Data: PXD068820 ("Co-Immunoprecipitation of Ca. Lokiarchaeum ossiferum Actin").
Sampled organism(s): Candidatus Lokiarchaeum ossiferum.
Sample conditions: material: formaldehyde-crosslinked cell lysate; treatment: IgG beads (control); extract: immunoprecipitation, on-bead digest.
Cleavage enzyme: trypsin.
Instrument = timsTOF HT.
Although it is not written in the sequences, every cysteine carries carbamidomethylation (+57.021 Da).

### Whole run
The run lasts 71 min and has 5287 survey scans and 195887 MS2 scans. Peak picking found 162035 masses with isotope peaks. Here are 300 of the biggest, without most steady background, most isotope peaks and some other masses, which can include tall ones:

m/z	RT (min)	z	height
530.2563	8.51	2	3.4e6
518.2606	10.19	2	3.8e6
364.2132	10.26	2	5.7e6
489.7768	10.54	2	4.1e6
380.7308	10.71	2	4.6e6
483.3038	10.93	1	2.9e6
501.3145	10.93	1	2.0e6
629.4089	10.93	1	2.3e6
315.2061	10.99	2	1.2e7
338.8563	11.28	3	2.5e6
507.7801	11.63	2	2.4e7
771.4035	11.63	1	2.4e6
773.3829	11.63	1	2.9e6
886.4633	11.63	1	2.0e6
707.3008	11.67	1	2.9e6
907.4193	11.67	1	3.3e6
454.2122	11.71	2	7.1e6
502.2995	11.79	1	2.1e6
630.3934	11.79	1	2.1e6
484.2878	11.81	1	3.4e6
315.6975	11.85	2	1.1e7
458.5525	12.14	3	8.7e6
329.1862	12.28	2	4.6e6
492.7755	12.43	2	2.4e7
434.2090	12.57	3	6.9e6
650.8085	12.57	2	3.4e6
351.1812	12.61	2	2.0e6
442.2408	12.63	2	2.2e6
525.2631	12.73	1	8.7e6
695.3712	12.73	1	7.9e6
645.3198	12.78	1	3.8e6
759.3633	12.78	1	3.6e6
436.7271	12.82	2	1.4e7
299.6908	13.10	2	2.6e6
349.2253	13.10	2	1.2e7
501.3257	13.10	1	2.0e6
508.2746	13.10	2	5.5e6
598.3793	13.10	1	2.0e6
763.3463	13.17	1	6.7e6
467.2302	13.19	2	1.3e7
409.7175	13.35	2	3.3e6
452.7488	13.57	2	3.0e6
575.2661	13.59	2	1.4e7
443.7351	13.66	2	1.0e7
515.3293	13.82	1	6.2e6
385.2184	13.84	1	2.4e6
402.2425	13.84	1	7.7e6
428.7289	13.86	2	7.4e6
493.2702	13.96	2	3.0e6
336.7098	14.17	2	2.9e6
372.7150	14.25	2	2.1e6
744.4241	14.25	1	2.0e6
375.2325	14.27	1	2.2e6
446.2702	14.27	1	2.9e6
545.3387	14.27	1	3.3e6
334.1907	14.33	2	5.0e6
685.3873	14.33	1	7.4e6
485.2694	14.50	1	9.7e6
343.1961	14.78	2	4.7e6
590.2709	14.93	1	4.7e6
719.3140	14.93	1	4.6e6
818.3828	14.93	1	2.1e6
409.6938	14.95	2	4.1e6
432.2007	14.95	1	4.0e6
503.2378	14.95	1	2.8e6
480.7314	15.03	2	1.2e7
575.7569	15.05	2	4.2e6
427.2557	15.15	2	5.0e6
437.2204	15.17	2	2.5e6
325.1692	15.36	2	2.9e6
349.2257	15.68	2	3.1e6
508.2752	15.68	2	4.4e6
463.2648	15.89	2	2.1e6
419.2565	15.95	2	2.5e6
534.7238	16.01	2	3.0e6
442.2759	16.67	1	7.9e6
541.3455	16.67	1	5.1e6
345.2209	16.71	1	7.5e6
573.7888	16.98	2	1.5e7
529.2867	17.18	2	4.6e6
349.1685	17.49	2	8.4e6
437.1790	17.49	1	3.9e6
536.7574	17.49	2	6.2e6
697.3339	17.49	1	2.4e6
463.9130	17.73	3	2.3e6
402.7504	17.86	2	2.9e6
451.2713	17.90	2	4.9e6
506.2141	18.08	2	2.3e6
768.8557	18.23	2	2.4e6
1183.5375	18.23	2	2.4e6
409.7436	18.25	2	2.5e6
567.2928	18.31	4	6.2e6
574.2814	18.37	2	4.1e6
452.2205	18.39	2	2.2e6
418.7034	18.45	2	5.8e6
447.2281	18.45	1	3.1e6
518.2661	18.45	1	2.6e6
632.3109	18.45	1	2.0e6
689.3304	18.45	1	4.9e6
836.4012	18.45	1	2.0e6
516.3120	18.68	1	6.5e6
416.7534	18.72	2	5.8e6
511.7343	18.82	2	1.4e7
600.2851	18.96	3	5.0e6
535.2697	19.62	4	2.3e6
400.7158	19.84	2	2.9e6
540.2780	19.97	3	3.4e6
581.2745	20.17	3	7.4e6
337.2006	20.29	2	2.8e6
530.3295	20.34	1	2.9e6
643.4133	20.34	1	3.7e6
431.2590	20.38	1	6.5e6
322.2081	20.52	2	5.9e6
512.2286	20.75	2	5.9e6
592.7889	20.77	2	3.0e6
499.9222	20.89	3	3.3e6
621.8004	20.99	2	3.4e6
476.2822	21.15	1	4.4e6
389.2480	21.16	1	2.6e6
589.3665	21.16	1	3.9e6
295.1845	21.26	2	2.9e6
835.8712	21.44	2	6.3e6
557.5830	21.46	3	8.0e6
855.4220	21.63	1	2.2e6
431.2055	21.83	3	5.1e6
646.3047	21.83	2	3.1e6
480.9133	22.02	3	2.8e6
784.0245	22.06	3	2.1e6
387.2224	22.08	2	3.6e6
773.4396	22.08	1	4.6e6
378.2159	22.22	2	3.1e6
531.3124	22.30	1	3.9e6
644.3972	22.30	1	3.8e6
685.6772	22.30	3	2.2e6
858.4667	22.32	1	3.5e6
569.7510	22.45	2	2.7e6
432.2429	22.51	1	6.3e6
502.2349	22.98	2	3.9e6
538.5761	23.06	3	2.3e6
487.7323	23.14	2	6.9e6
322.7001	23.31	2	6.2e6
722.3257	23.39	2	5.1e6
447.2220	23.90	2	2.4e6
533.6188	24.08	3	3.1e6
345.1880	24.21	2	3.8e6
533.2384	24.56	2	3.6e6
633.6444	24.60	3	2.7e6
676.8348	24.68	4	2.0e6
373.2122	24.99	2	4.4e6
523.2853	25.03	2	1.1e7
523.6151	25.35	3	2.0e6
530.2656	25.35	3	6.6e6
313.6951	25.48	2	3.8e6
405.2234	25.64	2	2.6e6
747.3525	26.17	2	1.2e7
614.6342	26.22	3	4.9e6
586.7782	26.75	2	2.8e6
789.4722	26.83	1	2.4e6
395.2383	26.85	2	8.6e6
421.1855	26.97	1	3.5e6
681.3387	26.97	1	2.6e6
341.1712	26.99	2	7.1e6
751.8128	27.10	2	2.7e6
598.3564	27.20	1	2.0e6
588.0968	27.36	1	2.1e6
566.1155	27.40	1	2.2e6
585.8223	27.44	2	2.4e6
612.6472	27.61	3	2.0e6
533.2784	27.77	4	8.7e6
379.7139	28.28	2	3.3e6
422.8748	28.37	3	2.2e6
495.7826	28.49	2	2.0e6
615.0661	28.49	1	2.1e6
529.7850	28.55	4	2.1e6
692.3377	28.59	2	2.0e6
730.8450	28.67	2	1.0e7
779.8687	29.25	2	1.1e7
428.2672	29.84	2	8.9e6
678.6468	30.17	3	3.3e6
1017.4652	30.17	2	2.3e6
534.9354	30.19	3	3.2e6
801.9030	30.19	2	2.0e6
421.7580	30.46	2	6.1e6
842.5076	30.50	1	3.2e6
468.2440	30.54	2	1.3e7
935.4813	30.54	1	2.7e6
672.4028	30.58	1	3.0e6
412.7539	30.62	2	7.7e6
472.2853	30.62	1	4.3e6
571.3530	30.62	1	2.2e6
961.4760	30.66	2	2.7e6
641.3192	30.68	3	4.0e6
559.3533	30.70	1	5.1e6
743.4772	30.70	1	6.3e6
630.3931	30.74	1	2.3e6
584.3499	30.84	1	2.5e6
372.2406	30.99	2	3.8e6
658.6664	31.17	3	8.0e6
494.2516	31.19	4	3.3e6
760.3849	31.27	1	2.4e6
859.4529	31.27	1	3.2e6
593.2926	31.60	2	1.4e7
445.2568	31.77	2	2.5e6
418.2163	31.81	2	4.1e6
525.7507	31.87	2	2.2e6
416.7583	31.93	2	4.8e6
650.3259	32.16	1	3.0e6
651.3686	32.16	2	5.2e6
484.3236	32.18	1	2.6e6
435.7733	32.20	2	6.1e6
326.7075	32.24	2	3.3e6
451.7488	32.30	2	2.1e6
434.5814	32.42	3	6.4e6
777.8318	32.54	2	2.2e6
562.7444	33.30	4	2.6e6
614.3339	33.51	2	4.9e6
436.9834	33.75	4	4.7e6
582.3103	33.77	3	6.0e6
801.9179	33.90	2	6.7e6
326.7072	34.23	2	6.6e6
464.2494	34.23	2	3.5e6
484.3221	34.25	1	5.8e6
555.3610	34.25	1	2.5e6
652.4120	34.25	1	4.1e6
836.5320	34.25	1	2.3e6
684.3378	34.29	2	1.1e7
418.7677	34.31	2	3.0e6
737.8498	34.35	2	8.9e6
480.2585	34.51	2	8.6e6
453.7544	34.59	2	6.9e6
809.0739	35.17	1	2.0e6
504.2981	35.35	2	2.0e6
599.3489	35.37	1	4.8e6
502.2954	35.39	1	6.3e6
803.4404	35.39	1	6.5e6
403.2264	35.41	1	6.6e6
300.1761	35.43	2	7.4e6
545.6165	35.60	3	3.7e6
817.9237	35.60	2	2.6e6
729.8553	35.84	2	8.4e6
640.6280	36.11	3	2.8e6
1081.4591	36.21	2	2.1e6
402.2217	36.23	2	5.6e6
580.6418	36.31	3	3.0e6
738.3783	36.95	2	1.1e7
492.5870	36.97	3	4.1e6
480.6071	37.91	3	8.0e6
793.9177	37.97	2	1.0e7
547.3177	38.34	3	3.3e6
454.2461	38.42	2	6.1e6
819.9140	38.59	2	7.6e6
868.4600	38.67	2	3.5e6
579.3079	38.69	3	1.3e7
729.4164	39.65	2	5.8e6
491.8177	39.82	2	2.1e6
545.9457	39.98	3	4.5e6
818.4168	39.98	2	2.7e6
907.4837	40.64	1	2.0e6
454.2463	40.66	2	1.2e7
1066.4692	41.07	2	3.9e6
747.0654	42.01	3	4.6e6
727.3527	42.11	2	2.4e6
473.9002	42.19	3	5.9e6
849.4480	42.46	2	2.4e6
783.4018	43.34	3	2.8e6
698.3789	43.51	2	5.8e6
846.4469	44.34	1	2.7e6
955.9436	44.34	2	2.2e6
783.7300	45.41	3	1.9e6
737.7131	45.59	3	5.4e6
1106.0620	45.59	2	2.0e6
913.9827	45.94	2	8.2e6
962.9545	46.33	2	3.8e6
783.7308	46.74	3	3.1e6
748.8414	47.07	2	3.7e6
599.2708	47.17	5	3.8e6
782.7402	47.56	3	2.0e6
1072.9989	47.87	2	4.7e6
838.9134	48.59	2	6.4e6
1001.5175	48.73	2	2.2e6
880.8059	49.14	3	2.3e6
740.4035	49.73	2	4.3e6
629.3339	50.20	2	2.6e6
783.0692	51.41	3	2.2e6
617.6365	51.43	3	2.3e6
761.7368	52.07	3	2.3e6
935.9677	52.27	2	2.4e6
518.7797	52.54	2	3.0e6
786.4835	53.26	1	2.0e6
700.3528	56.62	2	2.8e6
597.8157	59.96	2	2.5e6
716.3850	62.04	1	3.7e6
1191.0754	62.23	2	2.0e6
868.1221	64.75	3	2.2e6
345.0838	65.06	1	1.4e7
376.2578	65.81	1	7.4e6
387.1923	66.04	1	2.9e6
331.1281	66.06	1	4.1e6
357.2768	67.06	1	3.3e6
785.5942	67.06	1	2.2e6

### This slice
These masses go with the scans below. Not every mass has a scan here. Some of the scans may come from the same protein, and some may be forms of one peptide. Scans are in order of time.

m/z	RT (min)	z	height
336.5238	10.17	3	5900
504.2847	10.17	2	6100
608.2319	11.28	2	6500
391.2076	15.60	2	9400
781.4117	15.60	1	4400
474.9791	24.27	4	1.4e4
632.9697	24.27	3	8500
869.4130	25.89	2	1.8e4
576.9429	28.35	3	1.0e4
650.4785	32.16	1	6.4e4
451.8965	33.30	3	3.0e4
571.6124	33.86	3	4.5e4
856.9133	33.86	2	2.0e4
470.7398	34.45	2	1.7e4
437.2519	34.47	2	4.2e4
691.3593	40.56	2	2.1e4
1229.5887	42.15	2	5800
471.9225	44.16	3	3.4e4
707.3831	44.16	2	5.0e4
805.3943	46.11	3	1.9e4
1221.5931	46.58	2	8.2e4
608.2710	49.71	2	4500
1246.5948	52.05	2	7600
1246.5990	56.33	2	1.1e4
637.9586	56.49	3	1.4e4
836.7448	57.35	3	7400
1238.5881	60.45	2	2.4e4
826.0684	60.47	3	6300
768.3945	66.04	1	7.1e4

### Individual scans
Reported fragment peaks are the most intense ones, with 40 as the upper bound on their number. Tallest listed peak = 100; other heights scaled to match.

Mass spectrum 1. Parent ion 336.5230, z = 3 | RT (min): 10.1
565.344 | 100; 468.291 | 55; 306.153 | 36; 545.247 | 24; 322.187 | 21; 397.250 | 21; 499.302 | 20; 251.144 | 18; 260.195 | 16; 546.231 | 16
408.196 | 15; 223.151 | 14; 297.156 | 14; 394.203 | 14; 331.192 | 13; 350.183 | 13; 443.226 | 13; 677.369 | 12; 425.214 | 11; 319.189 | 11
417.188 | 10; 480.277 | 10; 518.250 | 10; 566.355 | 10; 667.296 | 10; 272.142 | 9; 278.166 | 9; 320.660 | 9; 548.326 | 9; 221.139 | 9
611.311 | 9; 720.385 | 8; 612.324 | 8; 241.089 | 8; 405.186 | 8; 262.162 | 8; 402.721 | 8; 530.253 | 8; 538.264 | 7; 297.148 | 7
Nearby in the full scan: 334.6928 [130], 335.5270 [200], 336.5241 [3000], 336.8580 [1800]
Possible identities:
- GKQEPAHIK	fairly confident, 85%
Fragment annotation: y5 (565.344); y4 (468.291); b6++ (306.153); int AHI (322.187); y3 (397.250); y2 (260.195); b3-NH3 (297.156); b4 (443.226); y6-NH3 (677.369); b4-H2O (425.214); y5-NH3 (548.326); b6 (611.311); y7-H2O++ (402.721)

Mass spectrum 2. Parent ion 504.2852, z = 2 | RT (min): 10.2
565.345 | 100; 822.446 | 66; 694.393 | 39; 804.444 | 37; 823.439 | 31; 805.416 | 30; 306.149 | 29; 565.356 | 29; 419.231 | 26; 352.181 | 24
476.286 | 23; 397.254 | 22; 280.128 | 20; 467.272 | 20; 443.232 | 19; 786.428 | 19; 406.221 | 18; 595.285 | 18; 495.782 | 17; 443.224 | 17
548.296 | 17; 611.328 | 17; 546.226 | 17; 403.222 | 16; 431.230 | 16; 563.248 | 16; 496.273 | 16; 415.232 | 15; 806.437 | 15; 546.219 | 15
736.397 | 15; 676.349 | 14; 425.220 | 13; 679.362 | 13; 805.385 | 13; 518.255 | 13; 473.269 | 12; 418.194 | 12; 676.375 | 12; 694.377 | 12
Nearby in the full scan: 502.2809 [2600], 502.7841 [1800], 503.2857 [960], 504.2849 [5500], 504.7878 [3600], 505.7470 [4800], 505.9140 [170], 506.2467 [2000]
The same neutral mass as scan 1, in a different charge state and at about the same time. Shared peaks include that scan's b4, y3 and y5.
Possible identities:
- GKQEPAHIK	confident, 98%
Fragment annotation: y5 (565.345); y7 (822.446); y6 (694.393); y7-NH3 (805.416); y3 (397.254); b4 (443.224); b8++ (431.230); a4 (415.232); y6-H2O (676.375)

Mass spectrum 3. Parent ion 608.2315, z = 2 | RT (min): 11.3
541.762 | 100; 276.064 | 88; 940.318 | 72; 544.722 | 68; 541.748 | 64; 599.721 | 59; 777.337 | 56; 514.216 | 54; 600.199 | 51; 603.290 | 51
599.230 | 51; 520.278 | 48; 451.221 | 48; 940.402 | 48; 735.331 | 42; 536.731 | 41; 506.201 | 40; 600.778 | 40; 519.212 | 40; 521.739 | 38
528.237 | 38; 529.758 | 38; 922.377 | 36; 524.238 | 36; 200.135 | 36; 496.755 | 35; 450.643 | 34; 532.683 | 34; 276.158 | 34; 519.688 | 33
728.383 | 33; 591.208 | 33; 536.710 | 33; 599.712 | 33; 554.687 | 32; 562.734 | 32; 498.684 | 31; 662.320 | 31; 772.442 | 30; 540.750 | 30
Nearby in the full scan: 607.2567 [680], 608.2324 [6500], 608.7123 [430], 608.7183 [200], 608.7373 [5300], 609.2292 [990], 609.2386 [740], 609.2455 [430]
Possible identities:
- CDYDDRDEK	confident, 98%
Fragment annotation: b2 (276.064); b7 (940.318); prec-NH3++ (599.721); y6 (777.337); prec-H2O++ (599.230); y7 (940.402); y8-H2O++ (519.212); y7-H2O (922.377); y2 (276.158); y5 (662.320)

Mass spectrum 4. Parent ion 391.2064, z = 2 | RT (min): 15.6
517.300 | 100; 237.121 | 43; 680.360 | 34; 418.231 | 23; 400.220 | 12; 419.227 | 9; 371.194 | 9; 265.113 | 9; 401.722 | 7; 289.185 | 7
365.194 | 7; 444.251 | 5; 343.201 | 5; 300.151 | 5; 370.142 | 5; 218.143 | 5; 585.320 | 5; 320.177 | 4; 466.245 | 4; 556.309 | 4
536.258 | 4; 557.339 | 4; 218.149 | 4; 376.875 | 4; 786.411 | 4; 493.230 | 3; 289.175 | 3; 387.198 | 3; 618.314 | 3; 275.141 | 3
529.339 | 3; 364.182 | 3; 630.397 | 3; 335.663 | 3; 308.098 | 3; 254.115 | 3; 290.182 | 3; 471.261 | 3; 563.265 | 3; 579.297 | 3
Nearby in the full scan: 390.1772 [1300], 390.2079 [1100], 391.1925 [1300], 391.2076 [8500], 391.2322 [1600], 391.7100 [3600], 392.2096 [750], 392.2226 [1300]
Possible identities:
- TYVEAAK	confident, 99%
Fragment annotation: y5 (517.300); a2 (237.121); y6 (680.360); y4 (418.231); y4-H2O (400.220); int VEAA (371.194); b2 (265.113); y3 (289.185); y2 (218.149); b4 (493.230); b3 (364.182)

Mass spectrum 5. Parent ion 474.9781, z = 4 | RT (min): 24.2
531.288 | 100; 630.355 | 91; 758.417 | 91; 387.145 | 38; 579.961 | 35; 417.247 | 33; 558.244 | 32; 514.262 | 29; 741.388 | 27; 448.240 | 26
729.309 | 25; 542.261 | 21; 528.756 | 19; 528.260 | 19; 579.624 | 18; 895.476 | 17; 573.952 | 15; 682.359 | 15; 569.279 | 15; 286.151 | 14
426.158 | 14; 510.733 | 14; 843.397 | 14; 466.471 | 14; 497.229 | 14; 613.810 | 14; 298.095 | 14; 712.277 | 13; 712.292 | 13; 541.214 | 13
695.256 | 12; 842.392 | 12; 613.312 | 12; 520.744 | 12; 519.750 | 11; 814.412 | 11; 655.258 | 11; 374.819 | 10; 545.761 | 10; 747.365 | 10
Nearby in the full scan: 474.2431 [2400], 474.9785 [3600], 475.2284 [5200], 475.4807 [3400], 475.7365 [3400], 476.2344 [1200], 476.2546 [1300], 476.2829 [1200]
Possible identities:
- CSRPGNGICHQVNLER	confident, 99%
Fragment annotation: y4 (531.288); y5 (630.355); y6 (758.417); b3-NH3 (387.145); y15+++ 13C (579.961); y3 (417.247); b5 (558.244); y4-NH3 (514.262); y6-NH3 (741.388); y7++ (448.240); b7 (729.309); y8++ (528.260); y15+++ (579.624); y7 (895.476); y2-H2O (286.151); int CHQ (426.158); y10++ 13C (613.810); int CH (298.095); b7-NH3 (712.277); b5-NH3 (541.214); b8 (842.392); y10++ (613.312); y8-NH3++ (519.750); b6-NH3 (655.258); y13++ (747.365)

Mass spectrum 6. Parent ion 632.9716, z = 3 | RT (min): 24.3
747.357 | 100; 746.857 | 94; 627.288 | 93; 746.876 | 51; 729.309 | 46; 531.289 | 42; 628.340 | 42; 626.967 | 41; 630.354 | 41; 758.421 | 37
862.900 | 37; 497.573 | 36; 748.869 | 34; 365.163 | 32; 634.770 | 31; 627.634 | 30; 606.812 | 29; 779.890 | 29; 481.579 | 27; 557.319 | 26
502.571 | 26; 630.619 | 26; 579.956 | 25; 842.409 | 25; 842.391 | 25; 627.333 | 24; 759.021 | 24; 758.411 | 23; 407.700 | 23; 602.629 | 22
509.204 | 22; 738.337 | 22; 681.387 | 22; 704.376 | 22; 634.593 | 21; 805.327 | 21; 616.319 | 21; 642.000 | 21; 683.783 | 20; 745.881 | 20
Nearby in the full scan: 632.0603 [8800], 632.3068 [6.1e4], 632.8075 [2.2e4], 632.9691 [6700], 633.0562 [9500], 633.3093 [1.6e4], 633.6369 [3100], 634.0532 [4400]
The same neutral mass as scan 5, in a different charge state and at about the same time. Recurring here: that scan's b7, b8, y4, y5, y6 and y13++.
Possible identities:
- CSRPGNGICHQVNLER	fairly confident, 90%
Fragment annotation: y13++ (747.357); prec-NH3+++ (627.288); b7 (729.309); y4 (531.289); prec-H2O+++ (626.967); y5 (630.354); b7++ (365.163); b8 (842.391); y6 (758.411)

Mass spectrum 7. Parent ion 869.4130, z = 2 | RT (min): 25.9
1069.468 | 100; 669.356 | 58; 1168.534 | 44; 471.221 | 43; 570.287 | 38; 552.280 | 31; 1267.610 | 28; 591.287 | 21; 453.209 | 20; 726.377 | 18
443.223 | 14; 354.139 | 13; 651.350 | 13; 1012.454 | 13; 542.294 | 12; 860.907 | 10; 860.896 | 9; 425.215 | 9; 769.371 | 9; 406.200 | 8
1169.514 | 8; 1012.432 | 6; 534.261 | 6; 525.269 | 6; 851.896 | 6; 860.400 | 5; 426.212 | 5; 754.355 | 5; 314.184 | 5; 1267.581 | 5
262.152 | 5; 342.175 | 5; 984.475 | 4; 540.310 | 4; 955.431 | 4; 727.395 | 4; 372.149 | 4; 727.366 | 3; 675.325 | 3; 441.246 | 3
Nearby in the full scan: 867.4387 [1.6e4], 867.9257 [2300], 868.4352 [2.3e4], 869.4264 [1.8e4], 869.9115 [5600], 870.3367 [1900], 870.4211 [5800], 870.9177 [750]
Possible identities:
- EAGGGVVVGGSNYGQGSSR	confident, 99%
Fragment annotation: y11 (1069.468); b8 (669.356); y12 (1168.534); b6 (471.221); b7 (570.287); b7-H2O (552.280); y13 (1267.610); y6 (591.287); b6-H2O (453.209); b9 (726.377); a6 (443.223); b5-H2O (354.139); b8-H2O (651.350); y10 (1012.454); a7 (542.294); prec-H2O++ 13C (860.907); prec-NH3++ (860.896); y17++ (769.371); y4 (406.200); y5 (534.261); prec-H2O++ (860.400); y7 (754.355); y2 (262.152); b12 (984.475); y9 (955.431); b5 (372.149); y14-NH3++ (675.325)

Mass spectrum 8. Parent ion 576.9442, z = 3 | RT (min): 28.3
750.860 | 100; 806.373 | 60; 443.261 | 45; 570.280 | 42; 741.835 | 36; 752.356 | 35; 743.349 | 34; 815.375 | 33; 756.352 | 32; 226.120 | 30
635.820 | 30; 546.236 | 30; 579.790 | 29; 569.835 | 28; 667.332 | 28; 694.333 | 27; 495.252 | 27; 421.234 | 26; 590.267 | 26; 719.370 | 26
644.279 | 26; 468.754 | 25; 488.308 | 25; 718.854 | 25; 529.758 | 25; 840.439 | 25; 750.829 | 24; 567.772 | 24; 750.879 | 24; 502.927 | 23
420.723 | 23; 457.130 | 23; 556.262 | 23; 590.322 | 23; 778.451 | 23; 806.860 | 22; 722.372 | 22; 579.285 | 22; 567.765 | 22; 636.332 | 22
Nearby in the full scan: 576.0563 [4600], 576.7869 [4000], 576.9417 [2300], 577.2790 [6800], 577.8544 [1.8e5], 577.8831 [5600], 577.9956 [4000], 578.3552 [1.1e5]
Possible identities:
- VEDDITTDHIM(ox)PAGAK	fairly confident, 90%
Fragment annotation: y14++ (750.860); y15-H2O++ (806.373); y5 (443.261); y11-H2O++ (570.280); y15++ (815.375); int PAG (226.120); y12++ (635.820); y11++ 13C (579.790); y14-CH4SO++ (718.854); y8 (840.439); y8++ (420.723); y15-NH3++ (806.860); y11++ (579.285)

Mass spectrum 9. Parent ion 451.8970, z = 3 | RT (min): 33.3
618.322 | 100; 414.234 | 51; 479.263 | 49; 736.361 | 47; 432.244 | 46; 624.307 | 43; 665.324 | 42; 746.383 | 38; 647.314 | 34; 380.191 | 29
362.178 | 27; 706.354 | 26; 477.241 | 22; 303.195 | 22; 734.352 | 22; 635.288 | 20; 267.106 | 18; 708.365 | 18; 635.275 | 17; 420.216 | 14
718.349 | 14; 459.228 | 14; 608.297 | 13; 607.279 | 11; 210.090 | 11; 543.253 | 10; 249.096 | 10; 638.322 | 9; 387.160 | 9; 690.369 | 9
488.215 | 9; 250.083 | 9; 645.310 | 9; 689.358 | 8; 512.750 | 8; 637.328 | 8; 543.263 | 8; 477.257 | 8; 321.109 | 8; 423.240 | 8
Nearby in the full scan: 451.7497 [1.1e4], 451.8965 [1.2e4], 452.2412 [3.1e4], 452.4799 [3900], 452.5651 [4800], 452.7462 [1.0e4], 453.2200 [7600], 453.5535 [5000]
Possible identities:
- EHIVEGAWEVGK	confident, 99%
Fragment annotation: y5 (618.322); y4-H2O (414.234); b4 (479.263); b7 (736.361); y4 (432.244); b6 (665.324); y7 (746.383); b6-H2O (647.314); b3 (380.191); b3-H2O (362.178); b2 (267.106); a7 (708.365); b7-H2O (718.349); b5 (608.297); b2-H2O (249.096); y6 (689.358); a6 (637.328)

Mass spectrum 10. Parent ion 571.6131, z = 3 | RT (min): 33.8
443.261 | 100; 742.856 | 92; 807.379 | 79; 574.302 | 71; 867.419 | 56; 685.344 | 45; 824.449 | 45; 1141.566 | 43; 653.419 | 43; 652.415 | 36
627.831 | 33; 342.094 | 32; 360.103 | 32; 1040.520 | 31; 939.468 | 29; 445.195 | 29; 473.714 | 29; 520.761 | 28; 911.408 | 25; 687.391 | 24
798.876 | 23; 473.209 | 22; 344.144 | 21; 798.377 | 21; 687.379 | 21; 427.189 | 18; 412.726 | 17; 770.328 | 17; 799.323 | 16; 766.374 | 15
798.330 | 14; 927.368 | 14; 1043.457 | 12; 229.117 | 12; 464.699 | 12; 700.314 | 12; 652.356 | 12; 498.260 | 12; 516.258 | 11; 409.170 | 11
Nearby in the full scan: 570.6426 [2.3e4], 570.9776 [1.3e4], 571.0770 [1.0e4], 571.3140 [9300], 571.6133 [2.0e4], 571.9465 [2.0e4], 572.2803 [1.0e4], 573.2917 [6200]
Relative to scan 8, this peptide measures about 15.99 Da lighter. Shared peaks include scan 8's y5. Moved by the same mass, divided by the ion's charge: scan 8's y8 to 824.449, y8++ to 412.726, y12++ to 627.831, y14++ to 742.856, y15++ to 807.379.
Possible identities:
- VEDDITTDHIMPAGAK	confident, 99%
Fragment annotation: y5 (443.261); y14++ (742.856); y15++ (807.379); y6 (574.302); y13++ (685.344); y8 (824.449); y11 (1141.566); y12++ (627.831); int EDD-H2O (342.094); int EDD (360.103); y10 (1040.520); y9 (939.468); int DDIT (445.195); y10++ (520.761); y7 (687.391); y15-H2O++ 13C (798.876); b3 (344.144); y15-H2O++ (798.377); y8++ (412.726); b2 (229.117)

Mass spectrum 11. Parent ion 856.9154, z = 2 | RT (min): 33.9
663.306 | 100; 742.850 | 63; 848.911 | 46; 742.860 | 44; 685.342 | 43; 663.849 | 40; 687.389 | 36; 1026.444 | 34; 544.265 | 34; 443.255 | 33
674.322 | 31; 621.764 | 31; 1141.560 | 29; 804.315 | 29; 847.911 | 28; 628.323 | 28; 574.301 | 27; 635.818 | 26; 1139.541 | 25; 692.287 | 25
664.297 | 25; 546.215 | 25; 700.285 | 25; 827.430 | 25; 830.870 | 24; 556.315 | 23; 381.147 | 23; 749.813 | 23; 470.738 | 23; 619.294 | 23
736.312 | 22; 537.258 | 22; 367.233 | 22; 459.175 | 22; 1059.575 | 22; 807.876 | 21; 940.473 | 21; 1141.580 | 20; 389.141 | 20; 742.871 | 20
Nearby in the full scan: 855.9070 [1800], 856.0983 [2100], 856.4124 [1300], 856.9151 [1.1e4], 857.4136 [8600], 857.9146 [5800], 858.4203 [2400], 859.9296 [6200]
Same neutral mass as scan 10, in a different charge state and at about the same time. Recurring here: scan 10's y5, y6, y7, y11, y13++ and y14++.
Possible identities:
- VEDDITTDHIMPAGAK	fairly confident, 90%
Fragment annotation: y14++ (742.860); y13++ (685.342); y7 (687.389); b9 (1026.444); y5 (443.255); y11 (1141.560); prec-H2O++ (847.911); y6 (574.301); b10 (1139.541); b4 (459.175)

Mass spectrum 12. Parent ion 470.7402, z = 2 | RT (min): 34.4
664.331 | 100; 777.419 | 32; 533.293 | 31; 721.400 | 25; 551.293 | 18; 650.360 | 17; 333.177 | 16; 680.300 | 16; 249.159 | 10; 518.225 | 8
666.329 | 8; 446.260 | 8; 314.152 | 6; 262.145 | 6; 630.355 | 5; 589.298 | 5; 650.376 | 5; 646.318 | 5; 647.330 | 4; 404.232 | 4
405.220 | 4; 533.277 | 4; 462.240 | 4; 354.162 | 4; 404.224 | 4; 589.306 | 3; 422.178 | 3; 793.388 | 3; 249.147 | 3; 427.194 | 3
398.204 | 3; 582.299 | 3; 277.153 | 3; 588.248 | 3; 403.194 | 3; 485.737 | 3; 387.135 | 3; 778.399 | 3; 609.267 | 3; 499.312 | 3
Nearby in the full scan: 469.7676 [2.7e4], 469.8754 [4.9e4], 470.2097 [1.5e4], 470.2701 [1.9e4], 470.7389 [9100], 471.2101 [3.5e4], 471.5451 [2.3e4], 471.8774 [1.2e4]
Possible identities:
- YLMSIADK	confident, 99%
Fragment annotation: y6 (664.331); y7 (777.419); y5 (533.293); y3 (333.177); a2 (249.159); y4 (446.260); y6-H2O (646.318); b2 (277.153)

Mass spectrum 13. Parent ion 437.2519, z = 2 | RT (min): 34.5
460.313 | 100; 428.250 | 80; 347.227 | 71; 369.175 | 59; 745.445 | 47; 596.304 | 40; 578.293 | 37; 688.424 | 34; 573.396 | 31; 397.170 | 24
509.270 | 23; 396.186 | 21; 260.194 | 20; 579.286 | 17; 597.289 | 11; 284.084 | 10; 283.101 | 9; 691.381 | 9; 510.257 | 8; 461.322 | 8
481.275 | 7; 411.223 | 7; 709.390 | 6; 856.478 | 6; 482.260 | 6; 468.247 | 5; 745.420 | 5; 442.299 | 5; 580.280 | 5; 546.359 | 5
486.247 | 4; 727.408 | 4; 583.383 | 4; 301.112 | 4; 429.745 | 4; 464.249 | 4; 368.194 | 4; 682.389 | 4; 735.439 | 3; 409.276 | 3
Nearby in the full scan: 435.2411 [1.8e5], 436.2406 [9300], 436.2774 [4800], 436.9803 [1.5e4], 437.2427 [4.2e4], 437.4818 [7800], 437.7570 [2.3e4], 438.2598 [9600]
Possible identities:
- QGDILSIK	confident, 99%
Fragment annotation: y4 (460.313); prec-H2O++ (428.250); y3 (347.227); y7 (745.445); b6-H2O (596.304); y6 (688.424); y5 (573.396); b4-NH3 (397.170); b5-H2O (509.270); b4-H2O (396.186); y2 (260.194); b6-NH3 (597.289); b3-NH3 (284.084); b3-H2O (283.101); b5-NH3 (510.257); b7-H2O (709.390); y4-H2O (442.299); b7 (727.408); b3 (301.112)

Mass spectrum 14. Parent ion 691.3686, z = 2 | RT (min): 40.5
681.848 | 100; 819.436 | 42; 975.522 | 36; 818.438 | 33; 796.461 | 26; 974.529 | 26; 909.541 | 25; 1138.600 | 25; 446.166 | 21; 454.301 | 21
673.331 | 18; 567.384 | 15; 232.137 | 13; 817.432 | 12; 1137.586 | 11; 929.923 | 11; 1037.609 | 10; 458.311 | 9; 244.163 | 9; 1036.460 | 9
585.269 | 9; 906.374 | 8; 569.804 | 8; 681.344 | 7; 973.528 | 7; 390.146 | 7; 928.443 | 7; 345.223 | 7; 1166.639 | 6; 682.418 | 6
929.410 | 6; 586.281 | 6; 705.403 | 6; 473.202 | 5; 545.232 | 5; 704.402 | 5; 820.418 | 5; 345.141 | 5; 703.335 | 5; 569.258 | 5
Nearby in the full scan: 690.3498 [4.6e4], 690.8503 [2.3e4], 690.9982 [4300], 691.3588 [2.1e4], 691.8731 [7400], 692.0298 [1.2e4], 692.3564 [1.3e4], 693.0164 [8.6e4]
Possible identities:
- TNEQINDIPLPK	confident, 99%
Fragment annotation: y7 (796.461); y8 (909.541); y4 (454.301); y5 (567.384); y9 (1037.609); y2 (244.163); b8 (928.443); y10 (1166.639); y6 (682.418); b5 (586.281); b4 (473.202); b3 (345.141); b5-NH3 (569.258)

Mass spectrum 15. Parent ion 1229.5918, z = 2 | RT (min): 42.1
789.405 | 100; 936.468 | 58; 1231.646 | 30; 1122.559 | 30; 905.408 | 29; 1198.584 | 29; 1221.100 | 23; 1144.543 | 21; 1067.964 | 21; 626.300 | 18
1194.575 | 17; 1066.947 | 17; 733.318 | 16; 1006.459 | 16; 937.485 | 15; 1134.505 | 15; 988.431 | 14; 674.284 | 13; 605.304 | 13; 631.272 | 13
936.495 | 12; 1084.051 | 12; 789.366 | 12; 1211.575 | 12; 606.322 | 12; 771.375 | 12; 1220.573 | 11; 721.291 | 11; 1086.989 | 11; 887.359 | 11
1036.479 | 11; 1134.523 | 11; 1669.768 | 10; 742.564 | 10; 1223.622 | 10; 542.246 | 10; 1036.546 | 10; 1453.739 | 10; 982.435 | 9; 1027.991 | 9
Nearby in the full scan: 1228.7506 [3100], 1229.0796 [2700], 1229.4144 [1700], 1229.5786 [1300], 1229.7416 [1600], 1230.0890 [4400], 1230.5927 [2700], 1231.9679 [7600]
Possible identities:
- ATITNM(ox)GAETGATTSVFPSDEITK	fairly confident, 90%
Fragment annotation: y7 (789.405); y8 (936.468); y10 (1122.559); b9 (905.408); b10 (1006.459); b12 (1134.505); b10-H2O (988.431); y5 (605.304); b6-NH3 (631.272); y7-H2O (771.375); prec-H2O++ (1220.573); y21++ (1086.989); y20++ (1036.479); y22-H2O++ (1134.523); b17 (1669.768); y11 (1223.622); int PSDEI (542.246)

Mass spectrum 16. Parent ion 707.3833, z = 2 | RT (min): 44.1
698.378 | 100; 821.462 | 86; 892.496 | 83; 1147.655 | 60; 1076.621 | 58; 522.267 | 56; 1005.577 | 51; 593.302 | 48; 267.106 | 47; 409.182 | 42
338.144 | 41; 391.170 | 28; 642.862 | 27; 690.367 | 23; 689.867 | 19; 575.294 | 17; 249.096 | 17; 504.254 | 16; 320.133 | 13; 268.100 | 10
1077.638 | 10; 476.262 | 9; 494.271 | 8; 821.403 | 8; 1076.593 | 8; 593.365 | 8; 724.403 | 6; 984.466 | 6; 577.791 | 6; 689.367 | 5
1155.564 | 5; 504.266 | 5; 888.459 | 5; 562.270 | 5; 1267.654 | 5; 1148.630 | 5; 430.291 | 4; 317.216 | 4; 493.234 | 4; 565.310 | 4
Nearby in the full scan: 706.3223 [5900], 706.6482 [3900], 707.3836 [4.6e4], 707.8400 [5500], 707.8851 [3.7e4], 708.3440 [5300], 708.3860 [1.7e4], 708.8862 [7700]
Possible identities:
- EHAALAPMYLGIK	confident, 99%
Fragment annotation: prec-H2O++ (698.378); y7 (821.462); y8 (892.496); y11 (1147.655); y10 (1076.621); b5 (522.267); y9 (1005.577); b6 (593.302); b2 (267.106); b4 (409.182); b3 (338.144); b4-H2O (391.170); y12++ (642.862); b7 (690.367); b6-H2O (575.294); b2-H2O (249.096); b5-H2O (504.254); b3-H2O (320.133); a5 (494.271); b8 (821.403); y5 (593.365); y6 (724.403); b9 (984.466); b11++ (577.791); int PMYLG (562.270); b12 (1267.654); y3 (317.216); a6 (565.310)

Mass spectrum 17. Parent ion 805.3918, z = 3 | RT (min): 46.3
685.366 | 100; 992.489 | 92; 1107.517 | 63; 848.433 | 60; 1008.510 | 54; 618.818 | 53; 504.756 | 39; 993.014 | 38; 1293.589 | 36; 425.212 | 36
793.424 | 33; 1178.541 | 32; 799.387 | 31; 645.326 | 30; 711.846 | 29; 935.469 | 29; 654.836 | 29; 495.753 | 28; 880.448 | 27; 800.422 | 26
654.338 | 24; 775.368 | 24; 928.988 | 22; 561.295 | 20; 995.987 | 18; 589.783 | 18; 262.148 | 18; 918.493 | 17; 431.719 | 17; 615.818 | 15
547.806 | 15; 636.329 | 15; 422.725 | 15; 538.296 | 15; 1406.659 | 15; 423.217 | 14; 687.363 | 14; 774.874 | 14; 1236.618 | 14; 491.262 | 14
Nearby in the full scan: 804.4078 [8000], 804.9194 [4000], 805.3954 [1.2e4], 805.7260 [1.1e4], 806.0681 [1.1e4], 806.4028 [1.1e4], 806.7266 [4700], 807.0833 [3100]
Possible identities: not identified

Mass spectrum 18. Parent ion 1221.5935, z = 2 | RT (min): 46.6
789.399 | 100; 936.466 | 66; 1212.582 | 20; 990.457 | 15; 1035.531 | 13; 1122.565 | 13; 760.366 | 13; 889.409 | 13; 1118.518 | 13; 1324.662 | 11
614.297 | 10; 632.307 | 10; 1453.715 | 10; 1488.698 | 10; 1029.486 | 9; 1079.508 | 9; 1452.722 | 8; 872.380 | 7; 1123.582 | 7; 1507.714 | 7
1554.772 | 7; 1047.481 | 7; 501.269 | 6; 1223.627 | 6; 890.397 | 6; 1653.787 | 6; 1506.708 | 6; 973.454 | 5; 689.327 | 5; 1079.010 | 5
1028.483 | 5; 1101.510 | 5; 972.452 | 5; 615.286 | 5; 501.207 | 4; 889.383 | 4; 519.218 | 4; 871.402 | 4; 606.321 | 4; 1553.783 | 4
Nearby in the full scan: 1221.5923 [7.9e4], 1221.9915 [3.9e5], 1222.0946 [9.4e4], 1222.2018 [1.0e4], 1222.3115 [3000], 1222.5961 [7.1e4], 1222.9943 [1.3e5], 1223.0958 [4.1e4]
Relative to scan 15, the neutral mass is about 16.00 Da lighter. The peaks in common include that scan's y7, y8, y10 and y11. Moved by the same mass, divided by the ion's charge: that scan's b9 to 889.409, b10 to 990.457, b12 to 1118.518, b17 to 1653.787, y20++ to 1028.483.
Possible identities:
- ATITNMGAETGATTSVFPSDEITK	confident, 99%
Fragment annotation: y7 (789.399); y8 (936.466); prec-H2O++ (1212.582); b10 (990.457); y9 (1035.531); y10 (1122.565); b8 (760.366); b9 (889.409); b12 (1118.518); y12 (1324.662); b6-H2O (614.297); b6 (632.307); y14 13C (1453.715); b16-H2O (1488.698); y21++ 13C (1079.508); y14 (1452.722); b9-NH3 (872.380); b16 13C (1507.714); b11 (1047.481); b5 (501.269); y11 (1223.627); b17 (1653.787); b16 (1506.708); b10-H2O 13C (973.454); b7 (689.327); y21++ (1079.010); y20++ (1028.483); b10-H2O (972.452); b6-NH3 (615.286); b9-H2O (871.402); y15 (1553.783)

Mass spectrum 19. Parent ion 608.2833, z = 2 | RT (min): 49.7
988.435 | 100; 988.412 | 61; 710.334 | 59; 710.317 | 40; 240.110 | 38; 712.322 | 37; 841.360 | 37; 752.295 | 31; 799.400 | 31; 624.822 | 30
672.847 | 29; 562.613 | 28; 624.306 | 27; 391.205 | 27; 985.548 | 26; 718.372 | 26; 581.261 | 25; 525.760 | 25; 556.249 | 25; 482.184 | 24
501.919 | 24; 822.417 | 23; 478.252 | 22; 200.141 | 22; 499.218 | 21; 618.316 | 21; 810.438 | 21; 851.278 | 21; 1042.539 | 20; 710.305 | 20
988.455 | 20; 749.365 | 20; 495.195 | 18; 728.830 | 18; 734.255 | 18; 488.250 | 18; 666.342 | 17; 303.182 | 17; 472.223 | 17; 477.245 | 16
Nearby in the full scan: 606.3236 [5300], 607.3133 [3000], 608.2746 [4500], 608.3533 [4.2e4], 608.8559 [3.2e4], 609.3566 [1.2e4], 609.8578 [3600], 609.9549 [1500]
Possible identities:
- NIFMYGEWR	fairly confident, 90%
Fragment annotation: y7 (988.435); y5 (710.334); y6 (841.360); a2 (200.141); y3-H2O (472.223)

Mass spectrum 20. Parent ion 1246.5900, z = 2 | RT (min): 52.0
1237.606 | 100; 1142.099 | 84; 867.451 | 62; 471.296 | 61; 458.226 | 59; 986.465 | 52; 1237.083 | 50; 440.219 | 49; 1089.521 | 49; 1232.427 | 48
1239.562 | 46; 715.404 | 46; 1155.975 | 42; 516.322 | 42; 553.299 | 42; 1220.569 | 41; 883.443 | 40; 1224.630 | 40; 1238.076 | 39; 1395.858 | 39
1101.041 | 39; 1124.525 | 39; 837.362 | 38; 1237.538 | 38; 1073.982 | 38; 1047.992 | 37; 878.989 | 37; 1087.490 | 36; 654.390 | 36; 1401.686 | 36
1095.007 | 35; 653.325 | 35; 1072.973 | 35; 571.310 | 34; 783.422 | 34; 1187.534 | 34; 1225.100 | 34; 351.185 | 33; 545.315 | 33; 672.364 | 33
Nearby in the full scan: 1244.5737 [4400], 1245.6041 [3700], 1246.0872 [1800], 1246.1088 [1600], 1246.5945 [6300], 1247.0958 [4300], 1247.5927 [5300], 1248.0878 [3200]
Possible identities:
- IDQTLTQDATGTM(ox)AYLQFEAMK	tentative, 50%
- IDQTLTQDATGTMAYLQFEAM(ox)K	doubtful, 10%
The site of the modification is ambiguous.
Fragment annotation, taking the likeliest candidate: prec-H2O++ (1237.606); b4 (458.226); b9 (986.465); b4-H2O (440.219); b5-H2O (553.299); prec-NH3++ (1238.076); b5 (571.310); b6 (672.364)

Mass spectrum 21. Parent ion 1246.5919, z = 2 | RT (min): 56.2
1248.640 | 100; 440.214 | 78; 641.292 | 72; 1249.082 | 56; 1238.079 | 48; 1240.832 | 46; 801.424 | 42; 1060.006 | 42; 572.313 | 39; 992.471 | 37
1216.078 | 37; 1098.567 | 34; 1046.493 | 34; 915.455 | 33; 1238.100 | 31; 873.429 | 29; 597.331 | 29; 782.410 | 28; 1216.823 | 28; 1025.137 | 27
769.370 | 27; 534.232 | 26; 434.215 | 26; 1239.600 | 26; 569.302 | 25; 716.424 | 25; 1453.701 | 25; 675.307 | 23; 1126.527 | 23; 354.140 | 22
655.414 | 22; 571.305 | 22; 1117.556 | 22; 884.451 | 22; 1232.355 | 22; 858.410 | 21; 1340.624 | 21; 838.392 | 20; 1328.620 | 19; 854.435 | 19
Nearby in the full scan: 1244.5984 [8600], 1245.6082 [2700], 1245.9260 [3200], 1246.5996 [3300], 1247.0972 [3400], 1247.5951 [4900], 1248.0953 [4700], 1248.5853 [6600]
Possible identities:
- IDQTLTQDATGTMAYLQFEAM(ox)K	tentative, 50%
- IDQTLTQDATGTM(ox)AYLQFEAMK	doubtful, 10%
The site of the modification is ambiguous.
Fragment annotation, taking the likeliest candidate: b4-H2O (440.214); y5 (641.292); prec-NH3++ (1238.079); y19-NH3++ (1060.006); b8 (915.455); b7-H2O (782.410); y6 (769.370); b11-H2O (1126.527); b5 (571.305)

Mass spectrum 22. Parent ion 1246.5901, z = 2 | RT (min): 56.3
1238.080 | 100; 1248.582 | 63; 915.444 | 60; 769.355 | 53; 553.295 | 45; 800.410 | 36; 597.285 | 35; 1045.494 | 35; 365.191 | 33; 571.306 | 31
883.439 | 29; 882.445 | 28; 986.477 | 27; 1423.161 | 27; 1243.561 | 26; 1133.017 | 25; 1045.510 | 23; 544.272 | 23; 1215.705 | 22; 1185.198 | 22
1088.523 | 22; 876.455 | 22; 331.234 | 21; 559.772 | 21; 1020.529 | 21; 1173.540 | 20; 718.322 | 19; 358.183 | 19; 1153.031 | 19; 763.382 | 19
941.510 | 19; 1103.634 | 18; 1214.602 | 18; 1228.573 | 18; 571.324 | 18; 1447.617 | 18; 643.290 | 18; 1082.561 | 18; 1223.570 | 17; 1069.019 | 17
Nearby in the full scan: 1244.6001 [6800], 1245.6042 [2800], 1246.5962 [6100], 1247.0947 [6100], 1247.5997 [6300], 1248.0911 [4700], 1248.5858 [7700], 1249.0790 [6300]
Possible identities:
- IDQTLTQDATGTMAYLQFEAM(ox)K	fairly confident, 90%
Fragment annotation: prec-NH3++ (1238.080); b8 (915.444); y6 (769.355); b5-H2O (553.295); b7 (800.410); y3 (365.191); b5 (571.306); y7 (882.445); b9 (986.477); y8 (1045.510); b12-NH3 (1228.573)

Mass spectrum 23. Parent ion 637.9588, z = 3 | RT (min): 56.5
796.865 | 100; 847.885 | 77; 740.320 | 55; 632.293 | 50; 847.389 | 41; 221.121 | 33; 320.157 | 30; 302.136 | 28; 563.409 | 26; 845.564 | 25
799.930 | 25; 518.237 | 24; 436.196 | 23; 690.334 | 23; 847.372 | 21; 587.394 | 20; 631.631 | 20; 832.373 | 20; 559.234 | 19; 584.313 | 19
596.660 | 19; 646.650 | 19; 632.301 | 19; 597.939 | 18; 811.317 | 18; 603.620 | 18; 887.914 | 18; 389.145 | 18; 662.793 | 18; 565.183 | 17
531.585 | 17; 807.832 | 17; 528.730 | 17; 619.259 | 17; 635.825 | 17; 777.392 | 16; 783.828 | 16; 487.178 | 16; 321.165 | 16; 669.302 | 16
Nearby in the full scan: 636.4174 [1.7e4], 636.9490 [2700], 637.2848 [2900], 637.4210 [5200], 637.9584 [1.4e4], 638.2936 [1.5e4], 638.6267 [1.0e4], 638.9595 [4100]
Possible identities:
- AFTLDCLGHEVAEMYR	fairly confident, 90%
Fragment annotation: y13++ (796.865); y14++ 13C (847.885); y12++ (740.320); prec-NH3+++ (632.293); y14++ (847.389); b3 (320.157); y5 (669.302)

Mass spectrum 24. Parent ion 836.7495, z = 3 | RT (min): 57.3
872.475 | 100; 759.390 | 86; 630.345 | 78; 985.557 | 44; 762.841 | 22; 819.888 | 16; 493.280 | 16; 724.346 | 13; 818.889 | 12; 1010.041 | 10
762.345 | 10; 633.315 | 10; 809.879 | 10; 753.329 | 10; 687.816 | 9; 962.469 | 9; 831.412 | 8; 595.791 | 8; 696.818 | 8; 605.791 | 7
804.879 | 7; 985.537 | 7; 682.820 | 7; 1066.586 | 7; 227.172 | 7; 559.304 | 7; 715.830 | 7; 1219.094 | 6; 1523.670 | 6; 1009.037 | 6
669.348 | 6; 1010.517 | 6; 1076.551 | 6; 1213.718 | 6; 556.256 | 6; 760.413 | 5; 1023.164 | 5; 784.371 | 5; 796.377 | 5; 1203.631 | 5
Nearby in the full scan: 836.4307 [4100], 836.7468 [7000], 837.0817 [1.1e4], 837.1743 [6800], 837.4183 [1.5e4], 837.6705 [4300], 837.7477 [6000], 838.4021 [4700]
Possible identities:
- FKMPESLEIDDSMILEPASVEK	fairly confident, 90%
Fragment annotation: y8 (872.475); y7 (759.390); y6 (630.345); y9 (985.557); y9++ (493.280); b14++ (818.889); b13++ (762.345); b5 (633.315); b14-H2O++ (809.879); b13-H2O++ (753.329); b12-H2O++ (687.816); b8 (962.469); b10++ (595.791); b12++ (696.818); b13 (1523.670); int PESLEI (669.348); y11 (1203.631)

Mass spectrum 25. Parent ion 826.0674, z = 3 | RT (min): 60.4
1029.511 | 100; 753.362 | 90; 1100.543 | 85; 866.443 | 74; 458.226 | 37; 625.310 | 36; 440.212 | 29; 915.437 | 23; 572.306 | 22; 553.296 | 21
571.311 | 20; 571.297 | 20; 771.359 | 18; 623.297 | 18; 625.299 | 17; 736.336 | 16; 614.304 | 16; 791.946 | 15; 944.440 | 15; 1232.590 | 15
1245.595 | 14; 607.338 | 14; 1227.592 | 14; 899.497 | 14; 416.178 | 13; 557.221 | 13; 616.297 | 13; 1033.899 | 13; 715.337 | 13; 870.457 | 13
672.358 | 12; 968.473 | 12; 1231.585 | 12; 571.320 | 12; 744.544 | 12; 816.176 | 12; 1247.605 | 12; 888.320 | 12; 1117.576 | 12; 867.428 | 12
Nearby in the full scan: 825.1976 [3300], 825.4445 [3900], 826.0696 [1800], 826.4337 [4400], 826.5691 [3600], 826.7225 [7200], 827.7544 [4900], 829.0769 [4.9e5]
Compared with scan 22, this peptide measures about 15.99 Da lighter. Shared peaks include that scan's b5 and b8. Moved by the same mass: scan 22's y6 to 753.362, y7 to 866.443, y8 to 1029.511.
Possible identities:
- IDQTLTQDATGTMAYLQFEAMK	fairly confident, 90%
Fragment annotation: y8 (1029.511); y6 (753.362); y9 (1100.543); y7 (866.443); b4 (458.226); b4-H2O (440.212); b8 (915.437); b5-H2O (553.296); b5 (571.311); y5 (625.299); y6-NH3 (736.336); y17-H2O++ (944.440); y10 13C (1232.590); b12 (1245.595); b12-H2O (1227.592); int TQDA (416.178); y10++ (616.297); b6 (672.358); b9-H2O (968.473); y10 (1231.585)

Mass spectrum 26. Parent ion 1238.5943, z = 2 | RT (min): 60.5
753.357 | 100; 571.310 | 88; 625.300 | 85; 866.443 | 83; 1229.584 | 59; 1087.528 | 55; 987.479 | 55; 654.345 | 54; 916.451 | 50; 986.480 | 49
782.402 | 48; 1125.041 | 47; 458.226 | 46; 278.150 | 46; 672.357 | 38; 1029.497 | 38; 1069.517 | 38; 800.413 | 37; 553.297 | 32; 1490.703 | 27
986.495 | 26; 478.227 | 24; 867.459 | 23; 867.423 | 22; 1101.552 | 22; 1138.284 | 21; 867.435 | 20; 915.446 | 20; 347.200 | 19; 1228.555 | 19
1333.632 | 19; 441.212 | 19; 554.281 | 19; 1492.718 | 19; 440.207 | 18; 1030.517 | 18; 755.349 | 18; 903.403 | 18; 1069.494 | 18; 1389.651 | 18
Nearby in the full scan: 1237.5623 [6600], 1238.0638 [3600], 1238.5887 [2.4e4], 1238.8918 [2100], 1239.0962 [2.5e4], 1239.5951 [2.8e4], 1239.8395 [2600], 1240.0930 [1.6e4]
Same neutral mass as scan 25, in a different charge state and at about the same time. Shared peaks include scan 25's b4, b5, b6, b8, y5, y6, y7 and y8.
Possible identities:
- IDQTLTQDATGTMAYLQFEAMK	confident, 99%
Fragment annotation: y6 (753.357); b5 (571.310); y5 (625.300); y7 (866.443); prec-H2O++ (1229.584); b10 (1087.528); b9 13C (987.479); b6-H2O (654.345); b9 (986.480); b7-H2O (782.402); b4 (458.226); y2 (278.150); b6 (672.357); y8 (1029.497); b10-H2O (1069.517); b7 (800.413); b5-H2O (553.297); y13 (1490.703); y4 (478.227); b8 (915.446); b12-NH3 (1228.555); b5-NH3 (554.281); b4-H2O (440.207); y12 (1389.651)

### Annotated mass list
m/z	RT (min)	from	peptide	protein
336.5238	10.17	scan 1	GKQEPAHIK	threonine--tRNA ligase (A0ABY6HNP2)
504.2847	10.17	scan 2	GKQEPAHIK	threonine--tRNA ligase (A0ABY6HNP2)
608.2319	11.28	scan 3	CDYDDRDEK	threonine--tRNA ligase (A0ABY6HNP2)
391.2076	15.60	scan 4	TYVEAAK	ABC transmembrane type-1 domain-containing protein (A0ABY6HLP9)
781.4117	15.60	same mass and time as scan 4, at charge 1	TYVEAAK	ABC transmembrane type-1 domain-containing protein (A0ABY6HLP9)
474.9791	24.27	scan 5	CSRPGNGICHQVNLER	3-isopropylmalate dehydratase large subunit (A0ABY6HMI2)
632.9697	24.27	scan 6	CSRPGNGICHQVNLER	3-isopropylmalate dehydratase large subunit (A0ABY6HMI2)
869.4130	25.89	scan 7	EAGGGVVVGGSNYGQGSSR	3-isopropylmalate dehydratase large subunit (A0ABY6HMI2)
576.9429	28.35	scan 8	VEDDITTDHIM(ox)PAGAK	3-isopropylmalate dehydratase large subunit (A0ABY6HMI2)
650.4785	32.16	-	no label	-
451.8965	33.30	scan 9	EHIVEGAWEVGK	3-isopropylmalate dehydratase large subunit (A0ABY6HMI2)
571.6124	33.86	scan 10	VEDDITTDHIMPAGAK	3-isopropylmalate dehydratase large subunit (A0ABY6HMI2)
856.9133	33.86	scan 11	VEDDITTDHIMPAGAK	3-isopropylmalate dehydratase large subunit (A0ABY6HMI2)
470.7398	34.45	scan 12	YLMSIADK	3-isopropylmalate dehydratase large subunit (A0ABY6HMI2)
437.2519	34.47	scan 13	QGDILSIK	3-isopropylmalate dehydratase large subunit (A0ABY6HMI2)
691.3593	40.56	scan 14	TNEQINDIPLPK	threonine--tRNA ligase (A0ABY6HNP2)
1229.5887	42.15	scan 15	ATITNM(ox)GAETGATTSVFPSDEITK	3-isopropylmalate dehydratase large subunit (A0ABY6HMI2)
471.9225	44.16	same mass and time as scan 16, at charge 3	EHAALAPMYLGIK	3-isopropylmalate dehydratase large subunit (A0ABY6HMI2)
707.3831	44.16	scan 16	EHAALAPMYLGIK	3-isopropylmalate dehydratase large subunit (A0ABY6HMI2)
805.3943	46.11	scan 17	no label	-
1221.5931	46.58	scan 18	ATITNMGAETGATTSVFPSDEITK	3-isopropylmalate dehydratase large subunit (A0ABY6HMI2)
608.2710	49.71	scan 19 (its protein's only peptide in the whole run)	NIFMYGEWR	N-acetyltransferase domain-containing protein (A0ABY6HLP2) (rests on one peptide)
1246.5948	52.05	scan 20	IDQTLTQDATGTM(ox)AYLQFEAMK (uncertain)	3-isopropylmalate dehydratase large subunit (A0ABY6HMI2), if the peptide is right
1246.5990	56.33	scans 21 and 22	IDQTLTQDATGTMAYLQFEAM(ox)K	3-isopropylmalate dehydratase large subunit (A0ABY6HMI2)
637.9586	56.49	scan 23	AFTLDCLGHEVAEMYR	threonine--tRNA ligase (A0ABY6HNP2)
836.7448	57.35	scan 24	FKMPESLEIDDSMILEPASVEK	3-isopropylmalate dehydratase large subunit (A0ABY6HMI2)
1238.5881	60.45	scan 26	IDQTLTQDATGTMAYLQFEAMK	3-isopropylmalate dehydratase large subunit (A0ABY6HMI2)
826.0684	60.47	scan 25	IDQTLTQDATGTMAYLQFEAMK	3-isopropylmalate dehydratase large subunit (A0ABY6HMI2)
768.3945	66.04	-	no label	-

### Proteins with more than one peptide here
- Scans 1, 2, 3, 14 and 23: 4 peptides of threonine--tRNA ligase (NEF87_001418, A0ABY6HNP2). These scans cover residues 165-180, 245-253, 591-599 and 644-655 of its 686 residues.
- Scans 5, 6, 7, 8, 9, 10, 11, 12, 13, 15, 16, 18, 22, 24, 25 and 26: 10 peptides of 3-isopropylmalate dehydratase large subunit (NEF87_000074, A0ABY6HMI2). These scans cover residues 43-54, 60-81, 111-118, 123-138, 239-262, 452-473, 507-522, 554-585 and 621-628 of its 675 residues. Scans 20 and 21 may belong here too.